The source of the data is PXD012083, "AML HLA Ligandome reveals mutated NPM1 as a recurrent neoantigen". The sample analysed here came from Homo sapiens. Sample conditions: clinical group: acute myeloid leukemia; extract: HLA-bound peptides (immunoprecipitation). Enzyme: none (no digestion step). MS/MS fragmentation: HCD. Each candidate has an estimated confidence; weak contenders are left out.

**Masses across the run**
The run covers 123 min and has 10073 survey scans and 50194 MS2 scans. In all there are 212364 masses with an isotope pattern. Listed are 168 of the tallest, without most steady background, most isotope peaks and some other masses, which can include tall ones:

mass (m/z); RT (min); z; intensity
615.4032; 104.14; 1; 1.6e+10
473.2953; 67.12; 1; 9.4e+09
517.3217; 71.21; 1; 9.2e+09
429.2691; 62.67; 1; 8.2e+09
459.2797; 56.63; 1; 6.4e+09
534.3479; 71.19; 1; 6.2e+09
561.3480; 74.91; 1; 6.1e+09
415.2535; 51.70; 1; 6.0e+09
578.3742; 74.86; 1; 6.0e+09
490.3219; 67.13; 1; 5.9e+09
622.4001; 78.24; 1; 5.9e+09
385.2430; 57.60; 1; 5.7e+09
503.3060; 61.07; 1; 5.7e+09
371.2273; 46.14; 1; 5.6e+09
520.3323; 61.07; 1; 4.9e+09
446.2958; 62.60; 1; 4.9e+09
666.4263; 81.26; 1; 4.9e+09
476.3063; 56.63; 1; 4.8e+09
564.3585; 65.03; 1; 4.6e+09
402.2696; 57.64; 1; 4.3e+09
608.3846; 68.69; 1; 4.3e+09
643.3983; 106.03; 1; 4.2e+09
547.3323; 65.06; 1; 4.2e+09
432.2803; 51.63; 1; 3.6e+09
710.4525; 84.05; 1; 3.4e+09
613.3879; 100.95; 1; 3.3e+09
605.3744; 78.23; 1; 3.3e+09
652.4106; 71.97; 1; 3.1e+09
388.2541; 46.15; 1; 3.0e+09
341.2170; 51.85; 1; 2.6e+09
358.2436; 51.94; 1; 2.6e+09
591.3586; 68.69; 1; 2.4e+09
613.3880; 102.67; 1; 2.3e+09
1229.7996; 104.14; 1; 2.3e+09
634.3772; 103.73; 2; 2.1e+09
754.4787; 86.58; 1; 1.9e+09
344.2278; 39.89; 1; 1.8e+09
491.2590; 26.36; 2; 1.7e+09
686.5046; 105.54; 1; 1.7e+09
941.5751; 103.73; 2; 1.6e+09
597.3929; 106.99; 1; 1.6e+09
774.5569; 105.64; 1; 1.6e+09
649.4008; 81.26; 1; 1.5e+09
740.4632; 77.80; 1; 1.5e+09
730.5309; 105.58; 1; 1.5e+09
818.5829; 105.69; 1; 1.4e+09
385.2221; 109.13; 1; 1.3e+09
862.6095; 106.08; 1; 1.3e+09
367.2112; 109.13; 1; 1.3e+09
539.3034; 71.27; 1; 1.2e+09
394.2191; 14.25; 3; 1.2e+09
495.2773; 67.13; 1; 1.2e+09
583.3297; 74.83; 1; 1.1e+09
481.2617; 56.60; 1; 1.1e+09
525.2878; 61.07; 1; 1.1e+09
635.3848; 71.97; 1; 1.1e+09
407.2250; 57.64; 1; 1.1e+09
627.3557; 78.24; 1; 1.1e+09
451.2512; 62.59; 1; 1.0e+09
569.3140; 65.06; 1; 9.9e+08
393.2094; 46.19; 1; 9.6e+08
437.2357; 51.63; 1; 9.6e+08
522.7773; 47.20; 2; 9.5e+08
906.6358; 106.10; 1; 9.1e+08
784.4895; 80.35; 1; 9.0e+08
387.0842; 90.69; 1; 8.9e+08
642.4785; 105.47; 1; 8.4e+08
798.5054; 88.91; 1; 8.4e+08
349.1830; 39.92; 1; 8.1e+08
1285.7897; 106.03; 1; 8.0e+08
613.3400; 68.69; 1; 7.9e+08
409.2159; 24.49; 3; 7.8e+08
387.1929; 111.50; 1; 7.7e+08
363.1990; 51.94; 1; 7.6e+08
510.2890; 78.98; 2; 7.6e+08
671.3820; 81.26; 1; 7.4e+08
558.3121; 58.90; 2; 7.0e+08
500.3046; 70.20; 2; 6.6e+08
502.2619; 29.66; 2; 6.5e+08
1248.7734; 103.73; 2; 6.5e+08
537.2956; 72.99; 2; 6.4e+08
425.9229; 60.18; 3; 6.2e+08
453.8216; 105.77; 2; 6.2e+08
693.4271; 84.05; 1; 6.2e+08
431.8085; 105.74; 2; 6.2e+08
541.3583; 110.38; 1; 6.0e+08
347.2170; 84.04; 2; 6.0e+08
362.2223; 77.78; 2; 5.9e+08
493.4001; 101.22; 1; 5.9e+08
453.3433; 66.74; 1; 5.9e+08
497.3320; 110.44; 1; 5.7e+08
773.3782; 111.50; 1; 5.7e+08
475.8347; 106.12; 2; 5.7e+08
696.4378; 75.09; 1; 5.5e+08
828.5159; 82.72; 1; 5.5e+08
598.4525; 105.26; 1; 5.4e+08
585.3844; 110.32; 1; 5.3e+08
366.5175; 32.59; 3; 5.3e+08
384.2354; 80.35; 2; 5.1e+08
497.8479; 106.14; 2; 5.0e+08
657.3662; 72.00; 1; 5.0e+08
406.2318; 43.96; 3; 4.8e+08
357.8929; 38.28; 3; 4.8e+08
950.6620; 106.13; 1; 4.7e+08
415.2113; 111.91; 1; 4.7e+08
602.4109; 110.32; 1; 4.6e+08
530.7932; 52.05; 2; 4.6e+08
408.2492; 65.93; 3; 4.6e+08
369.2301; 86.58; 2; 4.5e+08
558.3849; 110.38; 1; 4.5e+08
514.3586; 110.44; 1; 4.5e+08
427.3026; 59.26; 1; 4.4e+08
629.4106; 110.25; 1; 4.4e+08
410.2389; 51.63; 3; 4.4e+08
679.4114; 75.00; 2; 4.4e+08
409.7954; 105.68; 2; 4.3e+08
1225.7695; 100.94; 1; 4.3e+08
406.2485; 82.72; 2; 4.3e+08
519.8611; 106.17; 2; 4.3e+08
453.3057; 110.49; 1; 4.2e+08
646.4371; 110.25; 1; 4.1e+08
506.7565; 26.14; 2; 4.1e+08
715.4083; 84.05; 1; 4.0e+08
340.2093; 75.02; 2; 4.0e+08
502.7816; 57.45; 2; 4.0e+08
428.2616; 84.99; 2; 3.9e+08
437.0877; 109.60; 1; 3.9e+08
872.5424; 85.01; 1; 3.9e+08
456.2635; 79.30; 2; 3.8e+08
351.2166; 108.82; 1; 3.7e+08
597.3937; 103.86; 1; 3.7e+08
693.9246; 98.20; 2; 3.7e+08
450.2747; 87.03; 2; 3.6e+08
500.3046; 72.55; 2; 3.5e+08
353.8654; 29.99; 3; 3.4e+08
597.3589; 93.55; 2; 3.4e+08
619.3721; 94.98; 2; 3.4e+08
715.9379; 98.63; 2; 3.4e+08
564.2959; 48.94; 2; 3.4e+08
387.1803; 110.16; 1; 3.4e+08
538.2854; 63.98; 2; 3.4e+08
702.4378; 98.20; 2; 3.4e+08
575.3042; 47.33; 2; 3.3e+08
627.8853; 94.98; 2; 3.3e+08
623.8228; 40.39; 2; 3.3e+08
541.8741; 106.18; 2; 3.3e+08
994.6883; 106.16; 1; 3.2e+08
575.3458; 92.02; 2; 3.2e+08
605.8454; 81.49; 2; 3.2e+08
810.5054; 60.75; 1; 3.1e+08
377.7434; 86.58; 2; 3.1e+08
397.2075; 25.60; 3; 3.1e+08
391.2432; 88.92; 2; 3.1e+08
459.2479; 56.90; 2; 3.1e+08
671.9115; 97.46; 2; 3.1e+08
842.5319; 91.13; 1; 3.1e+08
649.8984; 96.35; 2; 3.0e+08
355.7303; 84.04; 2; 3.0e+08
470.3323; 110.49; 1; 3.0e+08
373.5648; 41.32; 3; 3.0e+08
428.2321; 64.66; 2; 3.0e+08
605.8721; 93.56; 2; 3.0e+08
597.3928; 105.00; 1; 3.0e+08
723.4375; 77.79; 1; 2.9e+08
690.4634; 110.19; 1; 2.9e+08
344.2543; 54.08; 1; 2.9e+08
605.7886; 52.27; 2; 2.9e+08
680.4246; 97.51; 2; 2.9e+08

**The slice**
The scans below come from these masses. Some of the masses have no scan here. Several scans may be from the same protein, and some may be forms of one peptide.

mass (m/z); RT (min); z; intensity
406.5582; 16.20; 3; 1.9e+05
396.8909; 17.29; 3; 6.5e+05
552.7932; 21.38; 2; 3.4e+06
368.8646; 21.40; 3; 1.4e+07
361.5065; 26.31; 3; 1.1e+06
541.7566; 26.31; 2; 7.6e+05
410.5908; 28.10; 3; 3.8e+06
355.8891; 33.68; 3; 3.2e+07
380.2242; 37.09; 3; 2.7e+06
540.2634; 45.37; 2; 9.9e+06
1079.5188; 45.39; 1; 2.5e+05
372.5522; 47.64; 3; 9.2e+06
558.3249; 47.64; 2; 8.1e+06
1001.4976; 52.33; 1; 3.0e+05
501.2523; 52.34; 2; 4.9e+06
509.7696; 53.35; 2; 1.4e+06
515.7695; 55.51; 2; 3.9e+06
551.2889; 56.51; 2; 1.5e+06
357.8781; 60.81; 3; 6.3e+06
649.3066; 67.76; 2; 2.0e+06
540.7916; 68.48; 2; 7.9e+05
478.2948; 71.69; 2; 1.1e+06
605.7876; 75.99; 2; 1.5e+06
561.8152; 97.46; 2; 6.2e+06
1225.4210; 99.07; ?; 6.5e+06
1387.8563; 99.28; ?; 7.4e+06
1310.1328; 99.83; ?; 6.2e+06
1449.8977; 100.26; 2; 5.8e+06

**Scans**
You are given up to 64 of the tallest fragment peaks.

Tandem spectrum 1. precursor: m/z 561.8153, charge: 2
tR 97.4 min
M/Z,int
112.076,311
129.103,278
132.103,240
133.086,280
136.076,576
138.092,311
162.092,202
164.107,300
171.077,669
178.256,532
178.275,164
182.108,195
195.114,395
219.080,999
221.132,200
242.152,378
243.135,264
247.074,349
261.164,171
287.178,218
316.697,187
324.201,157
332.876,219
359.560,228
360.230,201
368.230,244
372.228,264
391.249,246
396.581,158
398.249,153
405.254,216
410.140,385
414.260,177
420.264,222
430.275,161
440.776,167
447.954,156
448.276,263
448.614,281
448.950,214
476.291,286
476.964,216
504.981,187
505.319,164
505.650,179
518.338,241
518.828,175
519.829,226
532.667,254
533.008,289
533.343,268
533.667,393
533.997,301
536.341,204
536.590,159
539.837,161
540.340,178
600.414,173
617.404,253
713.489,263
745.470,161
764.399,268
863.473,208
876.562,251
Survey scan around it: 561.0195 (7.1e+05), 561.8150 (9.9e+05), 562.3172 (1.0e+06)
Fragment annotation: 132.103 (y1 +L); 600.414 (y5); 713.489 (y6 +L); 876.562 (y7 +Y); 247.074 (b2 +DM); 410.140 (b3 +Y); 764.399 (b6 +LKL); 863.473 (b7 +V); 242.152 (y2-H2O); 243.135 (y2-NH3); 430.275 (y7-NH3++); 219.080 (a2); 405.254 (internal-YLK); 518.338 (internal-YLKL); 136.076 (imm. Y)
Sequence: DMYLKLVQL
Certainty: 99%

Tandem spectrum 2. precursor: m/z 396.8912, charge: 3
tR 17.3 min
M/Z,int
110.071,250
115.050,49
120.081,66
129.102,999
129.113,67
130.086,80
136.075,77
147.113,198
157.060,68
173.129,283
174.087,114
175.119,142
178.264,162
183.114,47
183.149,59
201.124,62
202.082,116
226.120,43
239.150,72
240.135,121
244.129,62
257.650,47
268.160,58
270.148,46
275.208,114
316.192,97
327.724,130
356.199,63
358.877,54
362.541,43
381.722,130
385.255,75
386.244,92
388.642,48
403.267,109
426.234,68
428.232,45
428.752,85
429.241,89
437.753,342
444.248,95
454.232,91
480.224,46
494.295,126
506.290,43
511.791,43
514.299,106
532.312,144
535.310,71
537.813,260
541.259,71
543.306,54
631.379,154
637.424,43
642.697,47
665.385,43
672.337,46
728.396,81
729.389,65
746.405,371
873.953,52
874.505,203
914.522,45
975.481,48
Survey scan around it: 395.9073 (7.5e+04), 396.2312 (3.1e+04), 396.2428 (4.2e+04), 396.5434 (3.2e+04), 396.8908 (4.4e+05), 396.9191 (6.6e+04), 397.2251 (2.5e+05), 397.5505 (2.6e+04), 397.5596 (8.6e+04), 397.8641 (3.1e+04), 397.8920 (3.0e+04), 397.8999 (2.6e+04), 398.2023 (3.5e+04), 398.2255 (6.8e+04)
Fragment annotation: 147.113 (y1 +K); 275.208 (y2 +K); 403.267 (y3 +Q); 532.312 (y4 +E); 631.379 (y5 +V); 316.192 (y5++); 746.405 (y6 +D); 874.505 (y7 +K); 437.753 (y7++); 494.295 (y8++ +I); 537.813 (y9++ +S); 358.877 (y9+++); 202.082 (b2 +NS); 129.102 (y1-H2O); 130.086 (y1-NH3); 385.255 (y3-H2O); 386.244 (y3-NH3); 514.299 (y4-H2O); 257.650 (y4-H2O++); 728.396 (y6-H2O); 428.752 (y7-H2O++); 429.241 (y7-NH3++); 426.234 (b4-NH3); 541.259 (b5-NH3); 174.087 (a2); 173.129 (internal-SI-CO); 183.114 (internal-SI-H2O); 201.124 (internal-SI); 244.129 (internal-KD); 444.248 (internal-SIKD)
Sequence: NSIKDVEQKK
Certainty: 99%

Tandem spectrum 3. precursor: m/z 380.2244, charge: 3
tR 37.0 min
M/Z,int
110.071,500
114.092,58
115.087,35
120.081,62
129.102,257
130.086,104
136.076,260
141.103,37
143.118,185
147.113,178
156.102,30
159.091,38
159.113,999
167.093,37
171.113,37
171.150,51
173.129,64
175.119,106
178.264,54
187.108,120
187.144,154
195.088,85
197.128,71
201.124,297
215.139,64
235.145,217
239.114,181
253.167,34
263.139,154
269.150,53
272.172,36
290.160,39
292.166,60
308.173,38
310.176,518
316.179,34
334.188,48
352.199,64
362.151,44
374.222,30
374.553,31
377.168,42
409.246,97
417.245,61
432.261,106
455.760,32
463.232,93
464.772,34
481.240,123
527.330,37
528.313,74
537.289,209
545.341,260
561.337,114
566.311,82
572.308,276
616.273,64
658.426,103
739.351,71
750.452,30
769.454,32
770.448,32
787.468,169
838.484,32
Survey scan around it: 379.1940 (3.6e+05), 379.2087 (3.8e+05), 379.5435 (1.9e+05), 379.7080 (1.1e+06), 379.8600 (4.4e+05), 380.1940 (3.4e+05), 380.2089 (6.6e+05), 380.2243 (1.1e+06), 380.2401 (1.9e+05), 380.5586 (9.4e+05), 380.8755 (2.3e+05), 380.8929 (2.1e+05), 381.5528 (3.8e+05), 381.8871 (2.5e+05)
Fragment annotation: 147.113 (y1 +K); 432.261 (y3 +RE); 545.341 (y4 +L); 658.426 (y5 +I); 787.468 (y6 +E); 239.114 (b2 +HT); 352.199 (b3 +I); 481.240 (b4 +E); 129.102 (y1-H2O); 130.086 (y1-NH3); 527.330 (y4-H2O); 528.313 (y4-NH3); 769.454 (y6-H2O); 770.448 (y6-NH3); 334.188 (b3-H2O); 463.232 (b4-H2O); 374.222 (precursor-H2O+++); 374.553 (precursor-NH3+++); 110.071 (imm. H)
Sequence: HTIEILREK
Certainty: 99%

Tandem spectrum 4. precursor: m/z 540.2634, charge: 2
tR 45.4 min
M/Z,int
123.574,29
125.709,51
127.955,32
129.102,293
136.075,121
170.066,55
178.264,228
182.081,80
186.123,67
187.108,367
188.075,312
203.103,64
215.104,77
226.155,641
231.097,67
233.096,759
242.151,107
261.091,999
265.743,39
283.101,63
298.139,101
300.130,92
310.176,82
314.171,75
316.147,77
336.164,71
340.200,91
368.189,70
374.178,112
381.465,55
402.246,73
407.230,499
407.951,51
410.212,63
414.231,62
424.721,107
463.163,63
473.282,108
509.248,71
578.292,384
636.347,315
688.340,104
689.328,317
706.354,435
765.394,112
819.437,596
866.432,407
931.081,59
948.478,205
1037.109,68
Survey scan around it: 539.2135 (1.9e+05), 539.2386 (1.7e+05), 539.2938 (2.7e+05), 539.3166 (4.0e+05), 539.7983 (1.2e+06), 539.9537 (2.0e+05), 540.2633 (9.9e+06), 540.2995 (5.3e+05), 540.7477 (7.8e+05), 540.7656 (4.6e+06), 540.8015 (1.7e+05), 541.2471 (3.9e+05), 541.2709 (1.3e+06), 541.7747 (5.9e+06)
Fragment annotation: 182.081 (y1 +Y); 310.176 (y2 +K); 407.230 (y3 +P); 578.292 (y5 +GN); 706.354 (y6 +Q); 819.437 (y7 +I); 948.478 (y8 +E); 261.091 (b2 +ME); 374.178 (b3 +I); 689.328 (y6-NH3); 233.096 (a2); 226.155 (internal-PK); 242.151 (internal-IQ); 300.130 (internal-QGN); 340.200 (internal-NPK); 136.075 (imm. Y)
Sequence: MEIQGNPKY
Certainty: 99%

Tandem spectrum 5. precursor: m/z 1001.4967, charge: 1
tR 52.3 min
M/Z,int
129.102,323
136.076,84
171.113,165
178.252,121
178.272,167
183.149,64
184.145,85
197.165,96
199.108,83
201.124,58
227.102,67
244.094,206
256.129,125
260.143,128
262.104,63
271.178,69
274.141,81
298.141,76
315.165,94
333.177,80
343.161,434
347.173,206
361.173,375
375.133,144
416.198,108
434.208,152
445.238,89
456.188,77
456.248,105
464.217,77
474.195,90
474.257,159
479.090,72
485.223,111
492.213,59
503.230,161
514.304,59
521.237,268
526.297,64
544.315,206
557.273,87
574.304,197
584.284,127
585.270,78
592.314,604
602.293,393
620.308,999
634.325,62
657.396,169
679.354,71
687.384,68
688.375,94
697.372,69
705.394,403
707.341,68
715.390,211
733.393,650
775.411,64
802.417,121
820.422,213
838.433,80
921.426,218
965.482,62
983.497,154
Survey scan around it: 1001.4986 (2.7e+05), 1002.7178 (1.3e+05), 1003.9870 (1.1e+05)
Fragment annotation: 260.143 (b2 +KM); 347.173 (b3 +S); 434.208 (b4 +S); 521.237 (b5 +S); 620.308 (b6 +V); 733.393 (b7 +I); 820.422 (b8 +S); 416.198 (b4-H2O); 503.230 (b5-H2O); 602.293 (b6-H2O); 715.390 (b7-H2O); 802.417 (b8-H2O); 592.314 (a6); 705.394 (a7); 983.497 (precursor-H2O); 244.094 (internal-SSS-H2O); 256.129 (internal-SSV-H2O); 262.104 (internal-SSS); 274.141 (internal-SSV); 361.173 (internal-SSSV); 136.076 (imm. Y)
Sequence: KMSSSVISY
Certainty: 99%

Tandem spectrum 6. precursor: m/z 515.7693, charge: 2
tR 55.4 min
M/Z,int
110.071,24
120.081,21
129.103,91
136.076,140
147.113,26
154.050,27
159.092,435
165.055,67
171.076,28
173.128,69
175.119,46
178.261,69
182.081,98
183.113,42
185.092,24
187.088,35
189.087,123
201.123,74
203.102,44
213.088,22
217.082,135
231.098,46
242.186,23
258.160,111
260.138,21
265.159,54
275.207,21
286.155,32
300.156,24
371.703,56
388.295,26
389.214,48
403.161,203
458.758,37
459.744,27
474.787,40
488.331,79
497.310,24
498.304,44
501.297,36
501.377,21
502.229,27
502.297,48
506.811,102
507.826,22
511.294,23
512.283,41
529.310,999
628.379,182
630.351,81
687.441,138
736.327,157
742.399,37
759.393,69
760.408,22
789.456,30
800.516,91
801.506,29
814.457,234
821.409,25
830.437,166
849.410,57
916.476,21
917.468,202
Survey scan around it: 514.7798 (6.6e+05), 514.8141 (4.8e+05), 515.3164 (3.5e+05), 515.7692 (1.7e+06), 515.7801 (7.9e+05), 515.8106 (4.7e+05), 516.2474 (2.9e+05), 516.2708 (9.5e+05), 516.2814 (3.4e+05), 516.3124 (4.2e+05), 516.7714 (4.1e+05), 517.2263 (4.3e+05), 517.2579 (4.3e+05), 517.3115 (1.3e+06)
Fragment annotation: 175.119 (y1 +R); 529.310 (y5); 265.159 (y5++); 628.379 (y6 +V); 814.457 (y7 +W); 217.082 (b2 +SE); 403.161 (b3 +W); 502.229 (b4 +V); 511.294 (y5-H2O); 512.283 (y5-NH3); 189.087 (a2); 258.160 (internal-WV-CO); 286.155 (internal-WV); 159.092 (imm. W)
Sequence: SEWVPVSAR
Certainty: 99%

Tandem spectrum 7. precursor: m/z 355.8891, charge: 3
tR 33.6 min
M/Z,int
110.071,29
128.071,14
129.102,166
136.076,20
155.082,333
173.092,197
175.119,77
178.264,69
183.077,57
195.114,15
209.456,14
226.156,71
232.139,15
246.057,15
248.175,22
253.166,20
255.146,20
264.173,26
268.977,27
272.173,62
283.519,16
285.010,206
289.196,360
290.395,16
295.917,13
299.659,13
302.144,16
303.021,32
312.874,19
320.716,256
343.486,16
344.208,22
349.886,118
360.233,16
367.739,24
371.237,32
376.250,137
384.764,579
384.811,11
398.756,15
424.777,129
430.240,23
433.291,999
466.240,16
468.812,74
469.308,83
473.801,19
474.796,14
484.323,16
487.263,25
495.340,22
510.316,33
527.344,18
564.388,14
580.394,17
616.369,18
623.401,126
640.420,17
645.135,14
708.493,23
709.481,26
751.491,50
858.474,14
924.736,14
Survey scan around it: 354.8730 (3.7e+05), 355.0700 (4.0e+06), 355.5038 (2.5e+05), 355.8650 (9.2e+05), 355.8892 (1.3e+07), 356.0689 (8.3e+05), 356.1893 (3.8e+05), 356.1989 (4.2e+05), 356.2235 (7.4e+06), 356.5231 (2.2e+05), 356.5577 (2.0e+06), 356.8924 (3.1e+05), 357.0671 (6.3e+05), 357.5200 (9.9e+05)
Fragment annotation: 175.119 (y1 +R); 272.173 (y2 +P); 371.237 (y3 +V); 527.344 (y4 +R); 264.173 (y4++); 640.420 (y5 +I); 320.716 (y5++); 384.764 (y6++ +K); 433.291 (y7++ +P); 289.196 (y7+++); 468.812 (y8++ +A); 312.874 (y8+++); 255.146 (y2-NH3); 510.316 (y4-NH3); 623.401 (y5-NH3); 751.491 (y6-NH3); 376.250 (y6-NH3++); 424.777 (y7-NH3++); 183.077 (b2-H2O); 173.092 (a2); 349.886 (precursor-H2O+++); 226.156 (internal-PK); 495.340 (internal-PKIR)
Sequence: EAPKIRVPR
Certainty: 99%

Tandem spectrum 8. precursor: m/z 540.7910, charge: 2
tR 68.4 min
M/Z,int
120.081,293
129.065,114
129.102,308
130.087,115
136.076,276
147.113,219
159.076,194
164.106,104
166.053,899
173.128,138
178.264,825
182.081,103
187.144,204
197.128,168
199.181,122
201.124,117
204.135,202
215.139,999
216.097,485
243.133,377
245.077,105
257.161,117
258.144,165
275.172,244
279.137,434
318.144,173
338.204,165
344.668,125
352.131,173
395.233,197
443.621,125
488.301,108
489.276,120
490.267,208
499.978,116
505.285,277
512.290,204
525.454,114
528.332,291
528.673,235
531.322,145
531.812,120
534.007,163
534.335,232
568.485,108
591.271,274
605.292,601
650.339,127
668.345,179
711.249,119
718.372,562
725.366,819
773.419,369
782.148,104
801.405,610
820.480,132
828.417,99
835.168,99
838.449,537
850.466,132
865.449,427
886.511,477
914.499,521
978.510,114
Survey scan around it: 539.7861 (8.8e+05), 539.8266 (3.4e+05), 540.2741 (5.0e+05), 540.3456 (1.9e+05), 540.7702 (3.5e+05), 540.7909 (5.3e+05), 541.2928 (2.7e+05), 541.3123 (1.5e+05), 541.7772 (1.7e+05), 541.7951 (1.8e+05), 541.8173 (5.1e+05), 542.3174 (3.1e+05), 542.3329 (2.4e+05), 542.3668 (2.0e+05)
Fragment annotation: 147.113 (y1 +K); 275.172 (y2 +Q); 505.285 (y4 +MV); 668.345 (y5 +Y); 725.366 (y6 +G); 838.449 (y7 +L); 243.133 (b2 +EL); 129.102 (y1-H2O); 130.087 (y1-NH3); 257.161 (y2-H2O); 258.144 (y2-NH3); 338.204 (b3-H2O); 395.233 (b4-H2O); 215.139 (a2); 352.131 (internal-GYM); 136.076 (imm. Y)
Sequence: ELLGYMVQK
Certainty: 99%

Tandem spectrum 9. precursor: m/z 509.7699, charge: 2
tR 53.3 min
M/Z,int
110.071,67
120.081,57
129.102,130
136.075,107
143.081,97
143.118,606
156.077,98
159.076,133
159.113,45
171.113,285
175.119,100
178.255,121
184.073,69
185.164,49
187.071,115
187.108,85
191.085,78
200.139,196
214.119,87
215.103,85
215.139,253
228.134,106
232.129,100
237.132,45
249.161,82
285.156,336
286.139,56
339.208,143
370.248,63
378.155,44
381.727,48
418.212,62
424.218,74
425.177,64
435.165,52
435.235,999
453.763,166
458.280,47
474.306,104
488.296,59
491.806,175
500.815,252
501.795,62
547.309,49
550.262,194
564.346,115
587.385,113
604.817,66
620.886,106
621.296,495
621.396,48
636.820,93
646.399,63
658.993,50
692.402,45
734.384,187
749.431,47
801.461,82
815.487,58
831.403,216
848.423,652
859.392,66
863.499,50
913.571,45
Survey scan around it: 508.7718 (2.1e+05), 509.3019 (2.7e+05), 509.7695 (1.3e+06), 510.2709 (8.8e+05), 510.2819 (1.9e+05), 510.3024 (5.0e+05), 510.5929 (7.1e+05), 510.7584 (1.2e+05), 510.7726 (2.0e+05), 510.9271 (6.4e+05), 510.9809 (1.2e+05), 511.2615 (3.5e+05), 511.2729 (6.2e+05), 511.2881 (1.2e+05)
Fragment annotation: 175.119 (y1 +R); 435.235 (y3 +PY); 550.262 (y4 +D); 621.296 (y5 +A); 734.384 (y6 +L); 848.423 (y7 +N); 171.113 (b2 +AV); 285.156 (b3 +N); 418.212 (y3-NH3); 831.403 (y7-NH3); 143.118 (a2); 159.076 (internal-AD-CO); 187.071 (internal-AD); 200.139 (internal-NL-CO); 214.119 (internal-VN); 228.134 (internal-NL); 136.075 (imm. Y)
Sequence: AVNLADPYR
Certainty: 99%

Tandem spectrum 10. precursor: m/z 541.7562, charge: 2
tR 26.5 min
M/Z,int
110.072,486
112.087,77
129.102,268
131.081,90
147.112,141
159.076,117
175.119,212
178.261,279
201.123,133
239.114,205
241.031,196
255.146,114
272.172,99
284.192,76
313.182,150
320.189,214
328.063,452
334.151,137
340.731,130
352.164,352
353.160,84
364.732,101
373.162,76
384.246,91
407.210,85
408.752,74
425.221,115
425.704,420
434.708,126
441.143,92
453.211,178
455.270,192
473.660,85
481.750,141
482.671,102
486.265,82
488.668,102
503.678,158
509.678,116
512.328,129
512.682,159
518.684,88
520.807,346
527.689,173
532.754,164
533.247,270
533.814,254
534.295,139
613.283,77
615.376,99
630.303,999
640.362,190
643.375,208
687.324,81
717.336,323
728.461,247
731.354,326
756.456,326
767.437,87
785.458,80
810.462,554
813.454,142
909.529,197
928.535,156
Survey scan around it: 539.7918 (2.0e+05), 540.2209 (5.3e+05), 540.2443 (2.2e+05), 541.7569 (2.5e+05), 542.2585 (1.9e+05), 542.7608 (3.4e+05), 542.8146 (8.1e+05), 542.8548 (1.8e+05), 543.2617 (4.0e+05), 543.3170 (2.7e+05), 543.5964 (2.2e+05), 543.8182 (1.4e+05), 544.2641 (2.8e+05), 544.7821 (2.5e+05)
Fragment annotation: 175.119 (y1 +R); 533.247 (y5); 630.303 (y6 +P); 731.354 (y7 +T); 434.708 (y8++ +H); 352.164 (b3 +DVH); 453.211 (b4 +T); 613.283 (y6-NH3); 425.704 (y8-H2O++); 334.151 (b3-H2O); 532.754 (precursor-H2O++); 110.072 (imm. H); 112.087 (imm. R-NH3)
Sequence: DVHTPPGCTR
Certainty: 99%

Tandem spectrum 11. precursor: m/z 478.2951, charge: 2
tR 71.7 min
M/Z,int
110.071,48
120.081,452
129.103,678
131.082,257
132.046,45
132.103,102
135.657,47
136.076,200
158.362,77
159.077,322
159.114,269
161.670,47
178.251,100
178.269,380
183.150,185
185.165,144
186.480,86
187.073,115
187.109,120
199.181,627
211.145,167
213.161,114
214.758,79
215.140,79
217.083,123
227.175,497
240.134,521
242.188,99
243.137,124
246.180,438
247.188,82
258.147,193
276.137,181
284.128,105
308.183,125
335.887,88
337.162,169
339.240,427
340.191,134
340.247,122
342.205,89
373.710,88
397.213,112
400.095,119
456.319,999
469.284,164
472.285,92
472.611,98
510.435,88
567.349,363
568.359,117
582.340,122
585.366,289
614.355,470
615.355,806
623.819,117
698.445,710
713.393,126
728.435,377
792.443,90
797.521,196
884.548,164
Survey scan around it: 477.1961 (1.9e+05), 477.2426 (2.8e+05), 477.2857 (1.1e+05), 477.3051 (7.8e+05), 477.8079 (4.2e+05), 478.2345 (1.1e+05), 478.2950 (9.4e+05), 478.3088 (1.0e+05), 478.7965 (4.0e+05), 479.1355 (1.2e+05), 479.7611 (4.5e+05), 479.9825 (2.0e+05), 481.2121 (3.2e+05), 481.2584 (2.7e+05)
Fragment annotation: 246.180 (y2 +KV); 456.319 (y4 +PL); 585.366 (y5 +E); 698.445 (y6 +L); 797.521 (y7 +V); 884.548 (y8 +S); 159.077 (b2 +AS); 258.147 (b3 +V); 567.349 (y5-H2O); 240.134 (b3-H2O); 131.082 (a2); 469.284 (precursor-H2O++); 339.240 (internal-PLK); 342.205 (internal-VLE)
Sequence: ASVLEPLKV
Certainty: 99%

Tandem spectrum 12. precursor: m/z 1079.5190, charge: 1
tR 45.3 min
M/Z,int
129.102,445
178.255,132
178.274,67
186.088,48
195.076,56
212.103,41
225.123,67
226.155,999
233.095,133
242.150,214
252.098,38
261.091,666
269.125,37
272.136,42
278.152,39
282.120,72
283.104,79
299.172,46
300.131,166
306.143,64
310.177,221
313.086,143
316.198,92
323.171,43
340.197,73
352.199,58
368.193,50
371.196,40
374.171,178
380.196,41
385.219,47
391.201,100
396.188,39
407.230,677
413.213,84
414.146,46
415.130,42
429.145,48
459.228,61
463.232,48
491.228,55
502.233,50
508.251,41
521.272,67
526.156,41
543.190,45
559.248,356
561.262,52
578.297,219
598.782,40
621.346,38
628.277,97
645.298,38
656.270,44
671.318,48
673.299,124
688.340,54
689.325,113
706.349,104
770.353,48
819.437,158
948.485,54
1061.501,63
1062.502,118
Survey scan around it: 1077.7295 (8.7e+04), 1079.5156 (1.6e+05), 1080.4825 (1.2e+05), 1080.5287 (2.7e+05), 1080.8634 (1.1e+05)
Same neutral mass as scan 4, in a different charge state and at about the same time. Recurring here: that scan's b2, b3, y2, y3, y5, y6, y7 and y8.
Fragment annotation: 310.177 (y2 +KY); 407.230 (y3 +P); 521.272 (y4 +N); 578.297 (y5 +G); 706.349 (y6 +Q); 819.437 (y7 +I); 948.485 (y8 +E); 261.091 (b2 +ME); 374.171 (b3 +I); 502.233 (b4 +Q); 673.299 (b6 +GN); 770.353 (b7 +P); 561.262 (y5-NH3); 689.325 (y6-NH3); 656.270 (b6-NH3); 233.095 (a2); 1061.501 (precursor-H2O); 1062.502 (precursor-NH3); 186.088 (internal-QG); 212.103 (internal-NP); 226.155 (internal-PK); 242.150 (internal-IQ); 269.125 (internal-GNP); 299.172 (internal-IQG); 300.131 (internal-QGN); 340.197 (internal-NPK); 371.196 (internal-EIQ); 413.213 (internal-IQGN)
Sequence: MEIQGNPKY
Certainty: 99%

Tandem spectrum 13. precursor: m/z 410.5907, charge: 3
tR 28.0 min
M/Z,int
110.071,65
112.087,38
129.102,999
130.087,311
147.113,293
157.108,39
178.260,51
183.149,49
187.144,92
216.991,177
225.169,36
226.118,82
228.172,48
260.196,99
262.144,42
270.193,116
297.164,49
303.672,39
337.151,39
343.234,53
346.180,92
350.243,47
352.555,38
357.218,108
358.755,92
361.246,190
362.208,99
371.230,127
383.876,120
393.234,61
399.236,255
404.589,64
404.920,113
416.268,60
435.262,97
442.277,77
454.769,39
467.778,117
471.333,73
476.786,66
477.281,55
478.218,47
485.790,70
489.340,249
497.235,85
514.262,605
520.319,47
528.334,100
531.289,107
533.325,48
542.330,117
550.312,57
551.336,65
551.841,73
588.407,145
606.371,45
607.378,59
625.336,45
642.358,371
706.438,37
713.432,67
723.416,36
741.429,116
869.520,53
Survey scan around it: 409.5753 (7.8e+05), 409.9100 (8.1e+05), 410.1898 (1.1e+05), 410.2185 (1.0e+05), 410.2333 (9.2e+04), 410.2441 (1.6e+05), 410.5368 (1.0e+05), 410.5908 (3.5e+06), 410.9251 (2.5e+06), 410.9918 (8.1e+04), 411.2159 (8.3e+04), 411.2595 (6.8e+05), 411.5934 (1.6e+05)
Fragment annotation: 147.113 (y1 +K); 260.196 (y2 +L); 361.246 (y3 +T); 489.340 (y4 +K); 588.407 (y5 +V); 358.755 (y6++ +K); 416.268 (y7++ +D); 270.193 (b2 +RL); 399.236 (b3 +E); 514.262 (b4 +D); 642.358 (b5 +K); 741.429 (b6 +V); 869.520 (b7 +K); 435.262 (b7++); 485.790 (b8++ +T); 542.330 (b9++ +L); 129.102 (y1-H2O); 130.087 (y1-NH3); 343.234 (y3-H2O); 471.333 (y4-H2O); 350.243 (y6-NH3++); 497.235 (b4-NH3); 625.336 (b5-NH3); 723.416 (b6-H2O); 362.208 (b6-H2O++); 476.786 (b8-H2O++); 533.325 (b9-H2O++); 713.432 (a6); 404.589 (precursor-H2O+++); 404.920 (precursor-NH3+++); 228.172 (internal-KV); 112.087 (imm. R-NH3)
Sequence: RLEDKVKTLK
Certainty: 99%

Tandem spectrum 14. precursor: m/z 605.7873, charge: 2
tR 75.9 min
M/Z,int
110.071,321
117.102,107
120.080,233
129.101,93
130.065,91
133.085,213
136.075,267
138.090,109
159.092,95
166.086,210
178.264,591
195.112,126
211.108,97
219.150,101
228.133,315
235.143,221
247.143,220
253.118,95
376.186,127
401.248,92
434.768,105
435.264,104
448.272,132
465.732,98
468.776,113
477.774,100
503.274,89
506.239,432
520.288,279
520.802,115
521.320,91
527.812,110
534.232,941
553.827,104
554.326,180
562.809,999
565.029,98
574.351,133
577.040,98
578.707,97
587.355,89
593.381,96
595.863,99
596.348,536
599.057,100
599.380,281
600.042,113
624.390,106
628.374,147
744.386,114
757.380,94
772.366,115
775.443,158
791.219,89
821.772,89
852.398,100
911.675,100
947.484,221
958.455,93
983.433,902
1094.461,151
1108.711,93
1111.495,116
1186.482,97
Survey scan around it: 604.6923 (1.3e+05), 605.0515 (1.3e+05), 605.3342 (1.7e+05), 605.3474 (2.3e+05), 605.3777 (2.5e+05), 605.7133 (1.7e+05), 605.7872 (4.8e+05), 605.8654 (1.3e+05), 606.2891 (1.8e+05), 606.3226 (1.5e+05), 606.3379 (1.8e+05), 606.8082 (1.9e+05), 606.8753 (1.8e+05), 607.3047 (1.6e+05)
Fragment annotation: 166.086 (y1 +F); 253.118 (y2 +S); 852.398 (y6); 983.433 (y7 +M); 1111.495 (y8 +Q); 228.133 (b2 +VQ); 772.366 (b6); 958.455 (b7 +W); 1094.461 (y8-NH3); 211.108 (b2-NH3); 120.080 (imm. F); 159.092 (imm. W)
Sequence: VQMQREWSF
Certainty: 99%

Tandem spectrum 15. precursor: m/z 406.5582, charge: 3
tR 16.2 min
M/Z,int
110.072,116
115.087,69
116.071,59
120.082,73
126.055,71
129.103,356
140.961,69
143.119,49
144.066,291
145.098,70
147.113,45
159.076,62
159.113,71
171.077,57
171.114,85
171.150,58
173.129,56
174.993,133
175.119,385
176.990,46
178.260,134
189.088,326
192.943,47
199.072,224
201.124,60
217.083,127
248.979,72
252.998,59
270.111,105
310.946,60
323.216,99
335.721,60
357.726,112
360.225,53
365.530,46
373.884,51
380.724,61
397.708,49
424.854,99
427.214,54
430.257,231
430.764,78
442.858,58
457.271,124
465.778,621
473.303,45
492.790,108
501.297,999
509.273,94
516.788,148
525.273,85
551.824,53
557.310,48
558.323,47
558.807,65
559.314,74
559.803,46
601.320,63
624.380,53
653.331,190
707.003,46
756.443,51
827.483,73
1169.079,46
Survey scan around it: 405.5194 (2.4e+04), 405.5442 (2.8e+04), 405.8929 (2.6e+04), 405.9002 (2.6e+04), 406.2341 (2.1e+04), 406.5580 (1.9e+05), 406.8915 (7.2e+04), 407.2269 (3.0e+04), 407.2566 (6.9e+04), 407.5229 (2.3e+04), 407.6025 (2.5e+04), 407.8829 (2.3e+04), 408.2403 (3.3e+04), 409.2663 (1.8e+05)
Fragment annotation: 175.119 (y1 +R); 323.216 (y5++); 380.724 (y6++ +D); 430.257 (y7++ +V); 465.778 (y8++ +A); 501.297 (y9++ +A); 551.824 (y10++ +T); 217.083 (b2 +DT); 457.271 (y8-NH3++); 492.790 (y9-NH3++); 199.072 (b2-H2O); 270.111 (b3-H2O); 189.088 (a2); 143.119 (internal-AV-CO); 171.114 (internal-AV)
Sequence: DTAAVDRSVKR
Certainty: 99%

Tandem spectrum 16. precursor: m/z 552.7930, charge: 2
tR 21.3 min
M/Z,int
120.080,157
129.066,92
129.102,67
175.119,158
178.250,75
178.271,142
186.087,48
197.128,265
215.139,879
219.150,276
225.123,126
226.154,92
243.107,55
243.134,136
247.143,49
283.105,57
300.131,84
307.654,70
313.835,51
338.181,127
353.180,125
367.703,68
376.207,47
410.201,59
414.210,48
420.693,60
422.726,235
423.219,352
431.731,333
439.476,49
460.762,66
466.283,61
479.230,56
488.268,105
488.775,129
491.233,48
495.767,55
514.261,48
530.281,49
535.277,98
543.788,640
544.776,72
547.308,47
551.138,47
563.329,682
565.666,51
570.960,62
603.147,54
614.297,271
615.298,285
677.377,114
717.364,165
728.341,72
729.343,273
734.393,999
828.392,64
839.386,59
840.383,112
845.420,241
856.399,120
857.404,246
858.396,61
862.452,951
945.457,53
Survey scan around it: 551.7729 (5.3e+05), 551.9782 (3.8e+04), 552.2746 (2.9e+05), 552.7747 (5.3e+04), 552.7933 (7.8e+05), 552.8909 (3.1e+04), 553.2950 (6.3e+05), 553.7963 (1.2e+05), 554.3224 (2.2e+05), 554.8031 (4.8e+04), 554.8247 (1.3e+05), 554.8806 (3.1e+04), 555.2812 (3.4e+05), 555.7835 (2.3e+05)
Fragment annotation: 175.119 (y1 +R); 338.181 (y2 +Y); 563.329 (y4 +PK); 677.377 (y5 +N); 734.393 (y6 +G); 367.703 (y6++); 862.452 (y7 +Q); 431.731 (y7++); 488.268 (y8++ +I); 243.134 (b2 +EI); 717.364 (y6-NH3); 845.420 (y7-NH3); 423.219 (y7-NH3++); 225.123 (b2-H2O); 353.180 (b3-H2O); 410.201 (b4-H2O); 215.139 (a2); 543.788 (precursor-H2O++); 186.087 (internal-QG); 226.154 (internal-PK); 300.131 (internal-QGN); 488.775 (y8++ isotope)
Sequence: EIQGNPKYR
Certainty: 99%

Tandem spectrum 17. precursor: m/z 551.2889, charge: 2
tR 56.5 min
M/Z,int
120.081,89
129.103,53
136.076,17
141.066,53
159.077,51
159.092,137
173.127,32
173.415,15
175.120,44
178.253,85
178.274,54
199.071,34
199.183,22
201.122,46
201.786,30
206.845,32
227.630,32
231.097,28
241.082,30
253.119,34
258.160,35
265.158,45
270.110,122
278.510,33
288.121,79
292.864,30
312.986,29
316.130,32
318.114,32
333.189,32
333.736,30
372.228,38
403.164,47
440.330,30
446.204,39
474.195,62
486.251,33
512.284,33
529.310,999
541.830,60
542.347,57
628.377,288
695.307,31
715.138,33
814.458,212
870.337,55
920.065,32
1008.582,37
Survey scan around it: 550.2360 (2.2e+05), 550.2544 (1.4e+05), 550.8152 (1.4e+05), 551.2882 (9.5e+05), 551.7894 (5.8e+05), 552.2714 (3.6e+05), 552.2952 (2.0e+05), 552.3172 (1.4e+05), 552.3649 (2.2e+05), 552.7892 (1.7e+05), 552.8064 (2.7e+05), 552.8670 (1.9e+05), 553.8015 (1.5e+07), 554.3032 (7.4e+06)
Compared with scan 6, the neutral mass is about 71.04 Da heavier. The peaks in common include that scan's y1, y5, y5++, y6 and y7. Shifted by that mass: scan 6's b2 to 288.121 (b3 here), b3 to 474.195 (b4 here).
Fragment annotation: 175.120 (y1 +R); 333.189 (y3 +SA); 529.310 (y5 +PV); 265.158 (y5++); 628.377 (y6 +V); 814.458 (y7 +W); 159.077 (b2 +AS); 288.121 (b3 +E); 474.195 (b4 +W); 512.284 (y5-NH3); 141.066 (b2-H2O); 270.110 (b3-H2O); 446.204 (a4); 316.130 (internal-EW); 403.164 (internal-SEW); 159.092 (imm. W)
Sequence: ASEWVPVSAR
Certainty: 99%

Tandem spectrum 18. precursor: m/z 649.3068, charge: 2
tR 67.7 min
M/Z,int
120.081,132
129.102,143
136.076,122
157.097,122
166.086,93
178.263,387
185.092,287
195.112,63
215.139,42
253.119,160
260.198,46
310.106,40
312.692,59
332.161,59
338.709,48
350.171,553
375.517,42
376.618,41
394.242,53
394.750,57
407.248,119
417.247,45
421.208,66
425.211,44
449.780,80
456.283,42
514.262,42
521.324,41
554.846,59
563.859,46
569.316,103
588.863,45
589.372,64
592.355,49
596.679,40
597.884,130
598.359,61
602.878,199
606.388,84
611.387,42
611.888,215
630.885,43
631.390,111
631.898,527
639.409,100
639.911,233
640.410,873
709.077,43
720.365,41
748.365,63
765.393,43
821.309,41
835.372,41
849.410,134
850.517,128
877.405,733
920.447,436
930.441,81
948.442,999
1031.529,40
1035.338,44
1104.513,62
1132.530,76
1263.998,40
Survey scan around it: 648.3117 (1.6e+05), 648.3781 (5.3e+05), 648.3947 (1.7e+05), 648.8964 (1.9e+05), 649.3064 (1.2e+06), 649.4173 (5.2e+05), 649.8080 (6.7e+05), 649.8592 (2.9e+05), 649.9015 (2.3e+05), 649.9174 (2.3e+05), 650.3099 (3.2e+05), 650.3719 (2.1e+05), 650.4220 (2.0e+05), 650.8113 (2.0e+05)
Fragment annotation: 166.086 (y1 +F); 253.119 (y2 +S); 350.171 (y3 +P); 421.208 (y4 +A); 514.262 (b4); 748.365 (b6 +FS); 877.405 (b7 +E); 948.442 (b8 +A); 1132.530 (b10 +PS); 332.161 (y3-H2O); 930.441 (b8-H2O); 215.139 (a2); 720.365 (a6); 849.410 (a7); 920.447 (a8); 120.081 (imm. F)
Sequence: IERDFSEAPSF
Certainty: 99%

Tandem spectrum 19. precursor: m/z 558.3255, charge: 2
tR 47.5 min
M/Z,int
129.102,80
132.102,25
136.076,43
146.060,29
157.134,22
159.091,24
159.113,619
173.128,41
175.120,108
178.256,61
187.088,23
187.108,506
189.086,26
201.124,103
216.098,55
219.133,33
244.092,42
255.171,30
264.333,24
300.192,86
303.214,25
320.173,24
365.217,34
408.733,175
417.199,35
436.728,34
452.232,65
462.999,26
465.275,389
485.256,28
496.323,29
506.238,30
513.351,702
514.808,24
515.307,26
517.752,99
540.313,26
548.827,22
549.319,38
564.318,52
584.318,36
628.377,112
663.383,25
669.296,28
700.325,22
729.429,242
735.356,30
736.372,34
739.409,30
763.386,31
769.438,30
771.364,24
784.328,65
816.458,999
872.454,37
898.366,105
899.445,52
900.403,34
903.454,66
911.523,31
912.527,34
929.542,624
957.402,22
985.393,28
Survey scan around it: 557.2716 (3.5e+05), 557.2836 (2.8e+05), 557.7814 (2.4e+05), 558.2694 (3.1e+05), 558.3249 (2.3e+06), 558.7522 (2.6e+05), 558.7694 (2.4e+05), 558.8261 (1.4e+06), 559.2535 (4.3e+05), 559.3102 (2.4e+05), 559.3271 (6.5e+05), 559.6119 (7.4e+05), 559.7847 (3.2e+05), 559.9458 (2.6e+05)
Fragment annotation: 175.120 (y1 +R); 303.214 (y2 +K); 513.351 (y4 +PL); 628.377 (y5 +D); 729.429 (y6 +T); 365.217 (y6++); 816.458 (y7 +S); 408.733 (y7++); 929.542 (y8 +I); 465.275 (y8++); 514.808 (y9++ +V); 187.108 (b2 +SV); 300.192 (b3 +I); 496.323 (y4-NH3); 159.113 (a2); 549.319 (precursor-H2O++); 173.128 (internal-IS-CO); 189.086 (internal-ST); 201.124 (internal-IS); 417.199 (internal-ISTD); 515.307 (y9++ isotope)
Sequence: SVISTDPLKR
Certainty: 99%

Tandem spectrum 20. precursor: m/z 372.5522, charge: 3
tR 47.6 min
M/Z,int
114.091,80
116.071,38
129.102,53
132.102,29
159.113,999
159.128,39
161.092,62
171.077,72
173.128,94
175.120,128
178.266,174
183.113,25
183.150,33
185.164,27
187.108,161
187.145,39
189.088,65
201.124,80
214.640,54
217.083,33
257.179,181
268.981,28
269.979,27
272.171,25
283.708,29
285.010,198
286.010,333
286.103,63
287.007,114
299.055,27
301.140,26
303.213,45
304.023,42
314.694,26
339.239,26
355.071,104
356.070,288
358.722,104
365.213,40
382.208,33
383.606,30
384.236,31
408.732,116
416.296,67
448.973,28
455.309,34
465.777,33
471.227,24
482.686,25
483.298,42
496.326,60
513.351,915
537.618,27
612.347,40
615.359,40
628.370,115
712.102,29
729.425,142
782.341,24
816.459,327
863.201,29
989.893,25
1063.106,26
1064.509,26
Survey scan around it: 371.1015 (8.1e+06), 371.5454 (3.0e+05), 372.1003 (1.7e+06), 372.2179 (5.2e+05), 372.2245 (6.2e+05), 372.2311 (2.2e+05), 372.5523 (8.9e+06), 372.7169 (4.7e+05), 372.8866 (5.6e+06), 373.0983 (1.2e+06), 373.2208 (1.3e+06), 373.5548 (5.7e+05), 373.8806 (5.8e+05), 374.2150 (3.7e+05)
The same neutral mass as scan 19, at another charge and at about the same time. Shared peaks include that scan's y1, y2, y4, y5, y6, y6++, y7 and y7++.
Fragment annotation: 175.120 (y1 +R); 303.213 (y2 +K); 416.296 (y3 +L); 513.351 (y4 +P); 257.179 (y4++); 628.370 (y5 +D); 314.694 (y5++); 729.425 (y6 +T); 365.213 (y6++); 816.459 (y7 +S); 408.732 (y7++); 187.108 (b2 +SV); 496.326 (y4-NH3); 159.113 (a2); 161.092 (internal-ST-CO); 171.077 (internal-ST-H2O); 173.128 (internal-IS-CO); 183.113 (internal-IS-H2O); 189.088 (internal-ST); 201.124 (internal-IS); 217.083 (internal-TD); 339.239 (internal-PLK)
Sequence: SVISTDPLKR
Certainty: 99%

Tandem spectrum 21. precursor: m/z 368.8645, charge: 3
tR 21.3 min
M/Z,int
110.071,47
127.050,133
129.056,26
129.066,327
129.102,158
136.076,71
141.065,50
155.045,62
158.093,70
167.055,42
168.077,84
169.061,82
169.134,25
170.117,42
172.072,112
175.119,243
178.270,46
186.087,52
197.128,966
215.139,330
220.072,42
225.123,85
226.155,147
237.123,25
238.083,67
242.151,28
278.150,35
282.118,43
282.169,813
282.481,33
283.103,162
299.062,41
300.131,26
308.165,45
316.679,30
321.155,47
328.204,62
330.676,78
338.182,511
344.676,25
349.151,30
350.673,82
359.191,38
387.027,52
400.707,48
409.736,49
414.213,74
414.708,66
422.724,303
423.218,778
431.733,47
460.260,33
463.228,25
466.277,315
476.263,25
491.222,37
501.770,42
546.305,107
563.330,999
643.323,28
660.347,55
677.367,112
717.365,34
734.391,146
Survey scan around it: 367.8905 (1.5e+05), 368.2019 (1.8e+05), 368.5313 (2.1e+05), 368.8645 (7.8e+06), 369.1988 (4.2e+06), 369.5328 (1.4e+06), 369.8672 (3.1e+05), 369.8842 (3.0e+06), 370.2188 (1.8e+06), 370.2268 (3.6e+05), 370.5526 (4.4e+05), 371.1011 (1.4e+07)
The same neutral mass as scan 16, at another charge and at about the same time. Recurring here: that scan's y1, y2, y4, y5, y6 and y7++.
Fragment annotation: 175.119 (y1 +R); 338.182 (y2 +Y); 466.277 (y3 +K); 563.330 (y4 +P); 282.169 (y4++); 677.367 (y5 +N); 734.391 (y6 +G); 431.733 (y7++ +Q); 158.093 (y1-NH3); 321.155 (y2-NH3); 546.305 (y4-NH3); 660.347 (y5-NH3); 330.676 (y5-NH3++); 717.365 (y6-NH3); 359.191 (y6-NH3++); 423.218 (y7-NH3++); 225.123 (b2-H2O); 215.139 (a2); 172.072 (internal-GN); 186.087 (internal-QG); 226.155 (internal-PK); 242.151 (internal-IQ); 300.131 (internal-QGN); 136.076 (imm. Y)
Sequence: EIQGNPKYR
Certainty: 99%

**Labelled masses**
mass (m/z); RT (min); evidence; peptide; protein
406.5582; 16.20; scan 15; DTAAVDRSVKR; ZWILCH
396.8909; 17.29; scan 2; NSIKDVEQKK; ABCE1
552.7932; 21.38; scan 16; EIQGNPKYR; MYBPH
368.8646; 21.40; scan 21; EIQGNPKYR; MYBPH
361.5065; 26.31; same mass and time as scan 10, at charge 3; DVHTPPGCTR; BRD1
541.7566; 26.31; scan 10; DVHTPPGCTR; BRD1
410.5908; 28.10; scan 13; RLEDKVKTLK; JUNB
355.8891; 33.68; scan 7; EAPKIRVPR; MYBPH
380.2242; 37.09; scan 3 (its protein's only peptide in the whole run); HTIEILREK; CBS (rests on one peptide)
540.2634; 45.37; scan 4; MEIQGNPKY; MYBPH
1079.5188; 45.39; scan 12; MEIQGNPKY; MYBPH
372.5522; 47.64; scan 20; SVISTDPLKR; FANCA
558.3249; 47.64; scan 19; SVISTDPLKR; FANCA
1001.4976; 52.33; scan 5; KMSSSVISY; ZWILCH
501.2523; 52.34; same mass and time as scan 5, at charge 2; KMSSSVISY; ZWILCH
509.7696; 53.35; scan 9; AVNLADPYR; JUNB
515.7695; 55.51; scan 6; SEWVPVSAR; MYBPH
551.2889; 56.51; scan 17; ASEWVPVSAR; MYBPH
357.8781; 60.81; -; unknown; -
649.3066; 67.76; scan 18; IERDFSEAPSF; MYBPH
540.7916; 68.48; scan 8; ELLGYMVQK; MYBPH
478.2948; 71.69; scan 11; ASVLEPLKV; BRD1
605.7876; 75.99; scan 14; VQMQREWSF; FANCA
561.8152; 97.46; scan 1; DMYLKLVQL; FANCA
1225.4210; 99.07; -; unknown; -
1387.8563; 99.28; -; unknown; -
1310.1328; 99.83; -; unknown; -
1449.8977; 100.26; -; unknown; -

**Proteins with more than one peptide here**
- Scans 1, 14, 19 and 20: 3 peptides of Fanconi anemia group A protein (FANCA, O15360). These scans cover residues 309-318, 340-348 and 1359-1367 of its 1455 residues.
- Scans 4, 6, 7, 8, 12, 16, 17, 18 and 21: 7 peptides of Myosin-binding protein H (MYBPH, Q13203). These scans cover residues 114-123, 170-178, 297-305, 374-384 and 420-429 of its 477 residues.
- Scans 5 and 15: 2 peptides of Protein zwilch homolog (ZWILCH, Q9H900). These scans cover residues 328-338 and 355-363 of its 591 residues.
- Scans 9 and 13: 2 peptides of Transcription factor JunB (JUNB, P17275). These scans cover residues 40-48 and 295-304 of its 347 residues.
- Scans 10 and 11: 2 peptides of Bromodomain-containing protein 1 (BRD1, O95696). These scans cover residues 386-395 and 924-932 of its 1058 residues.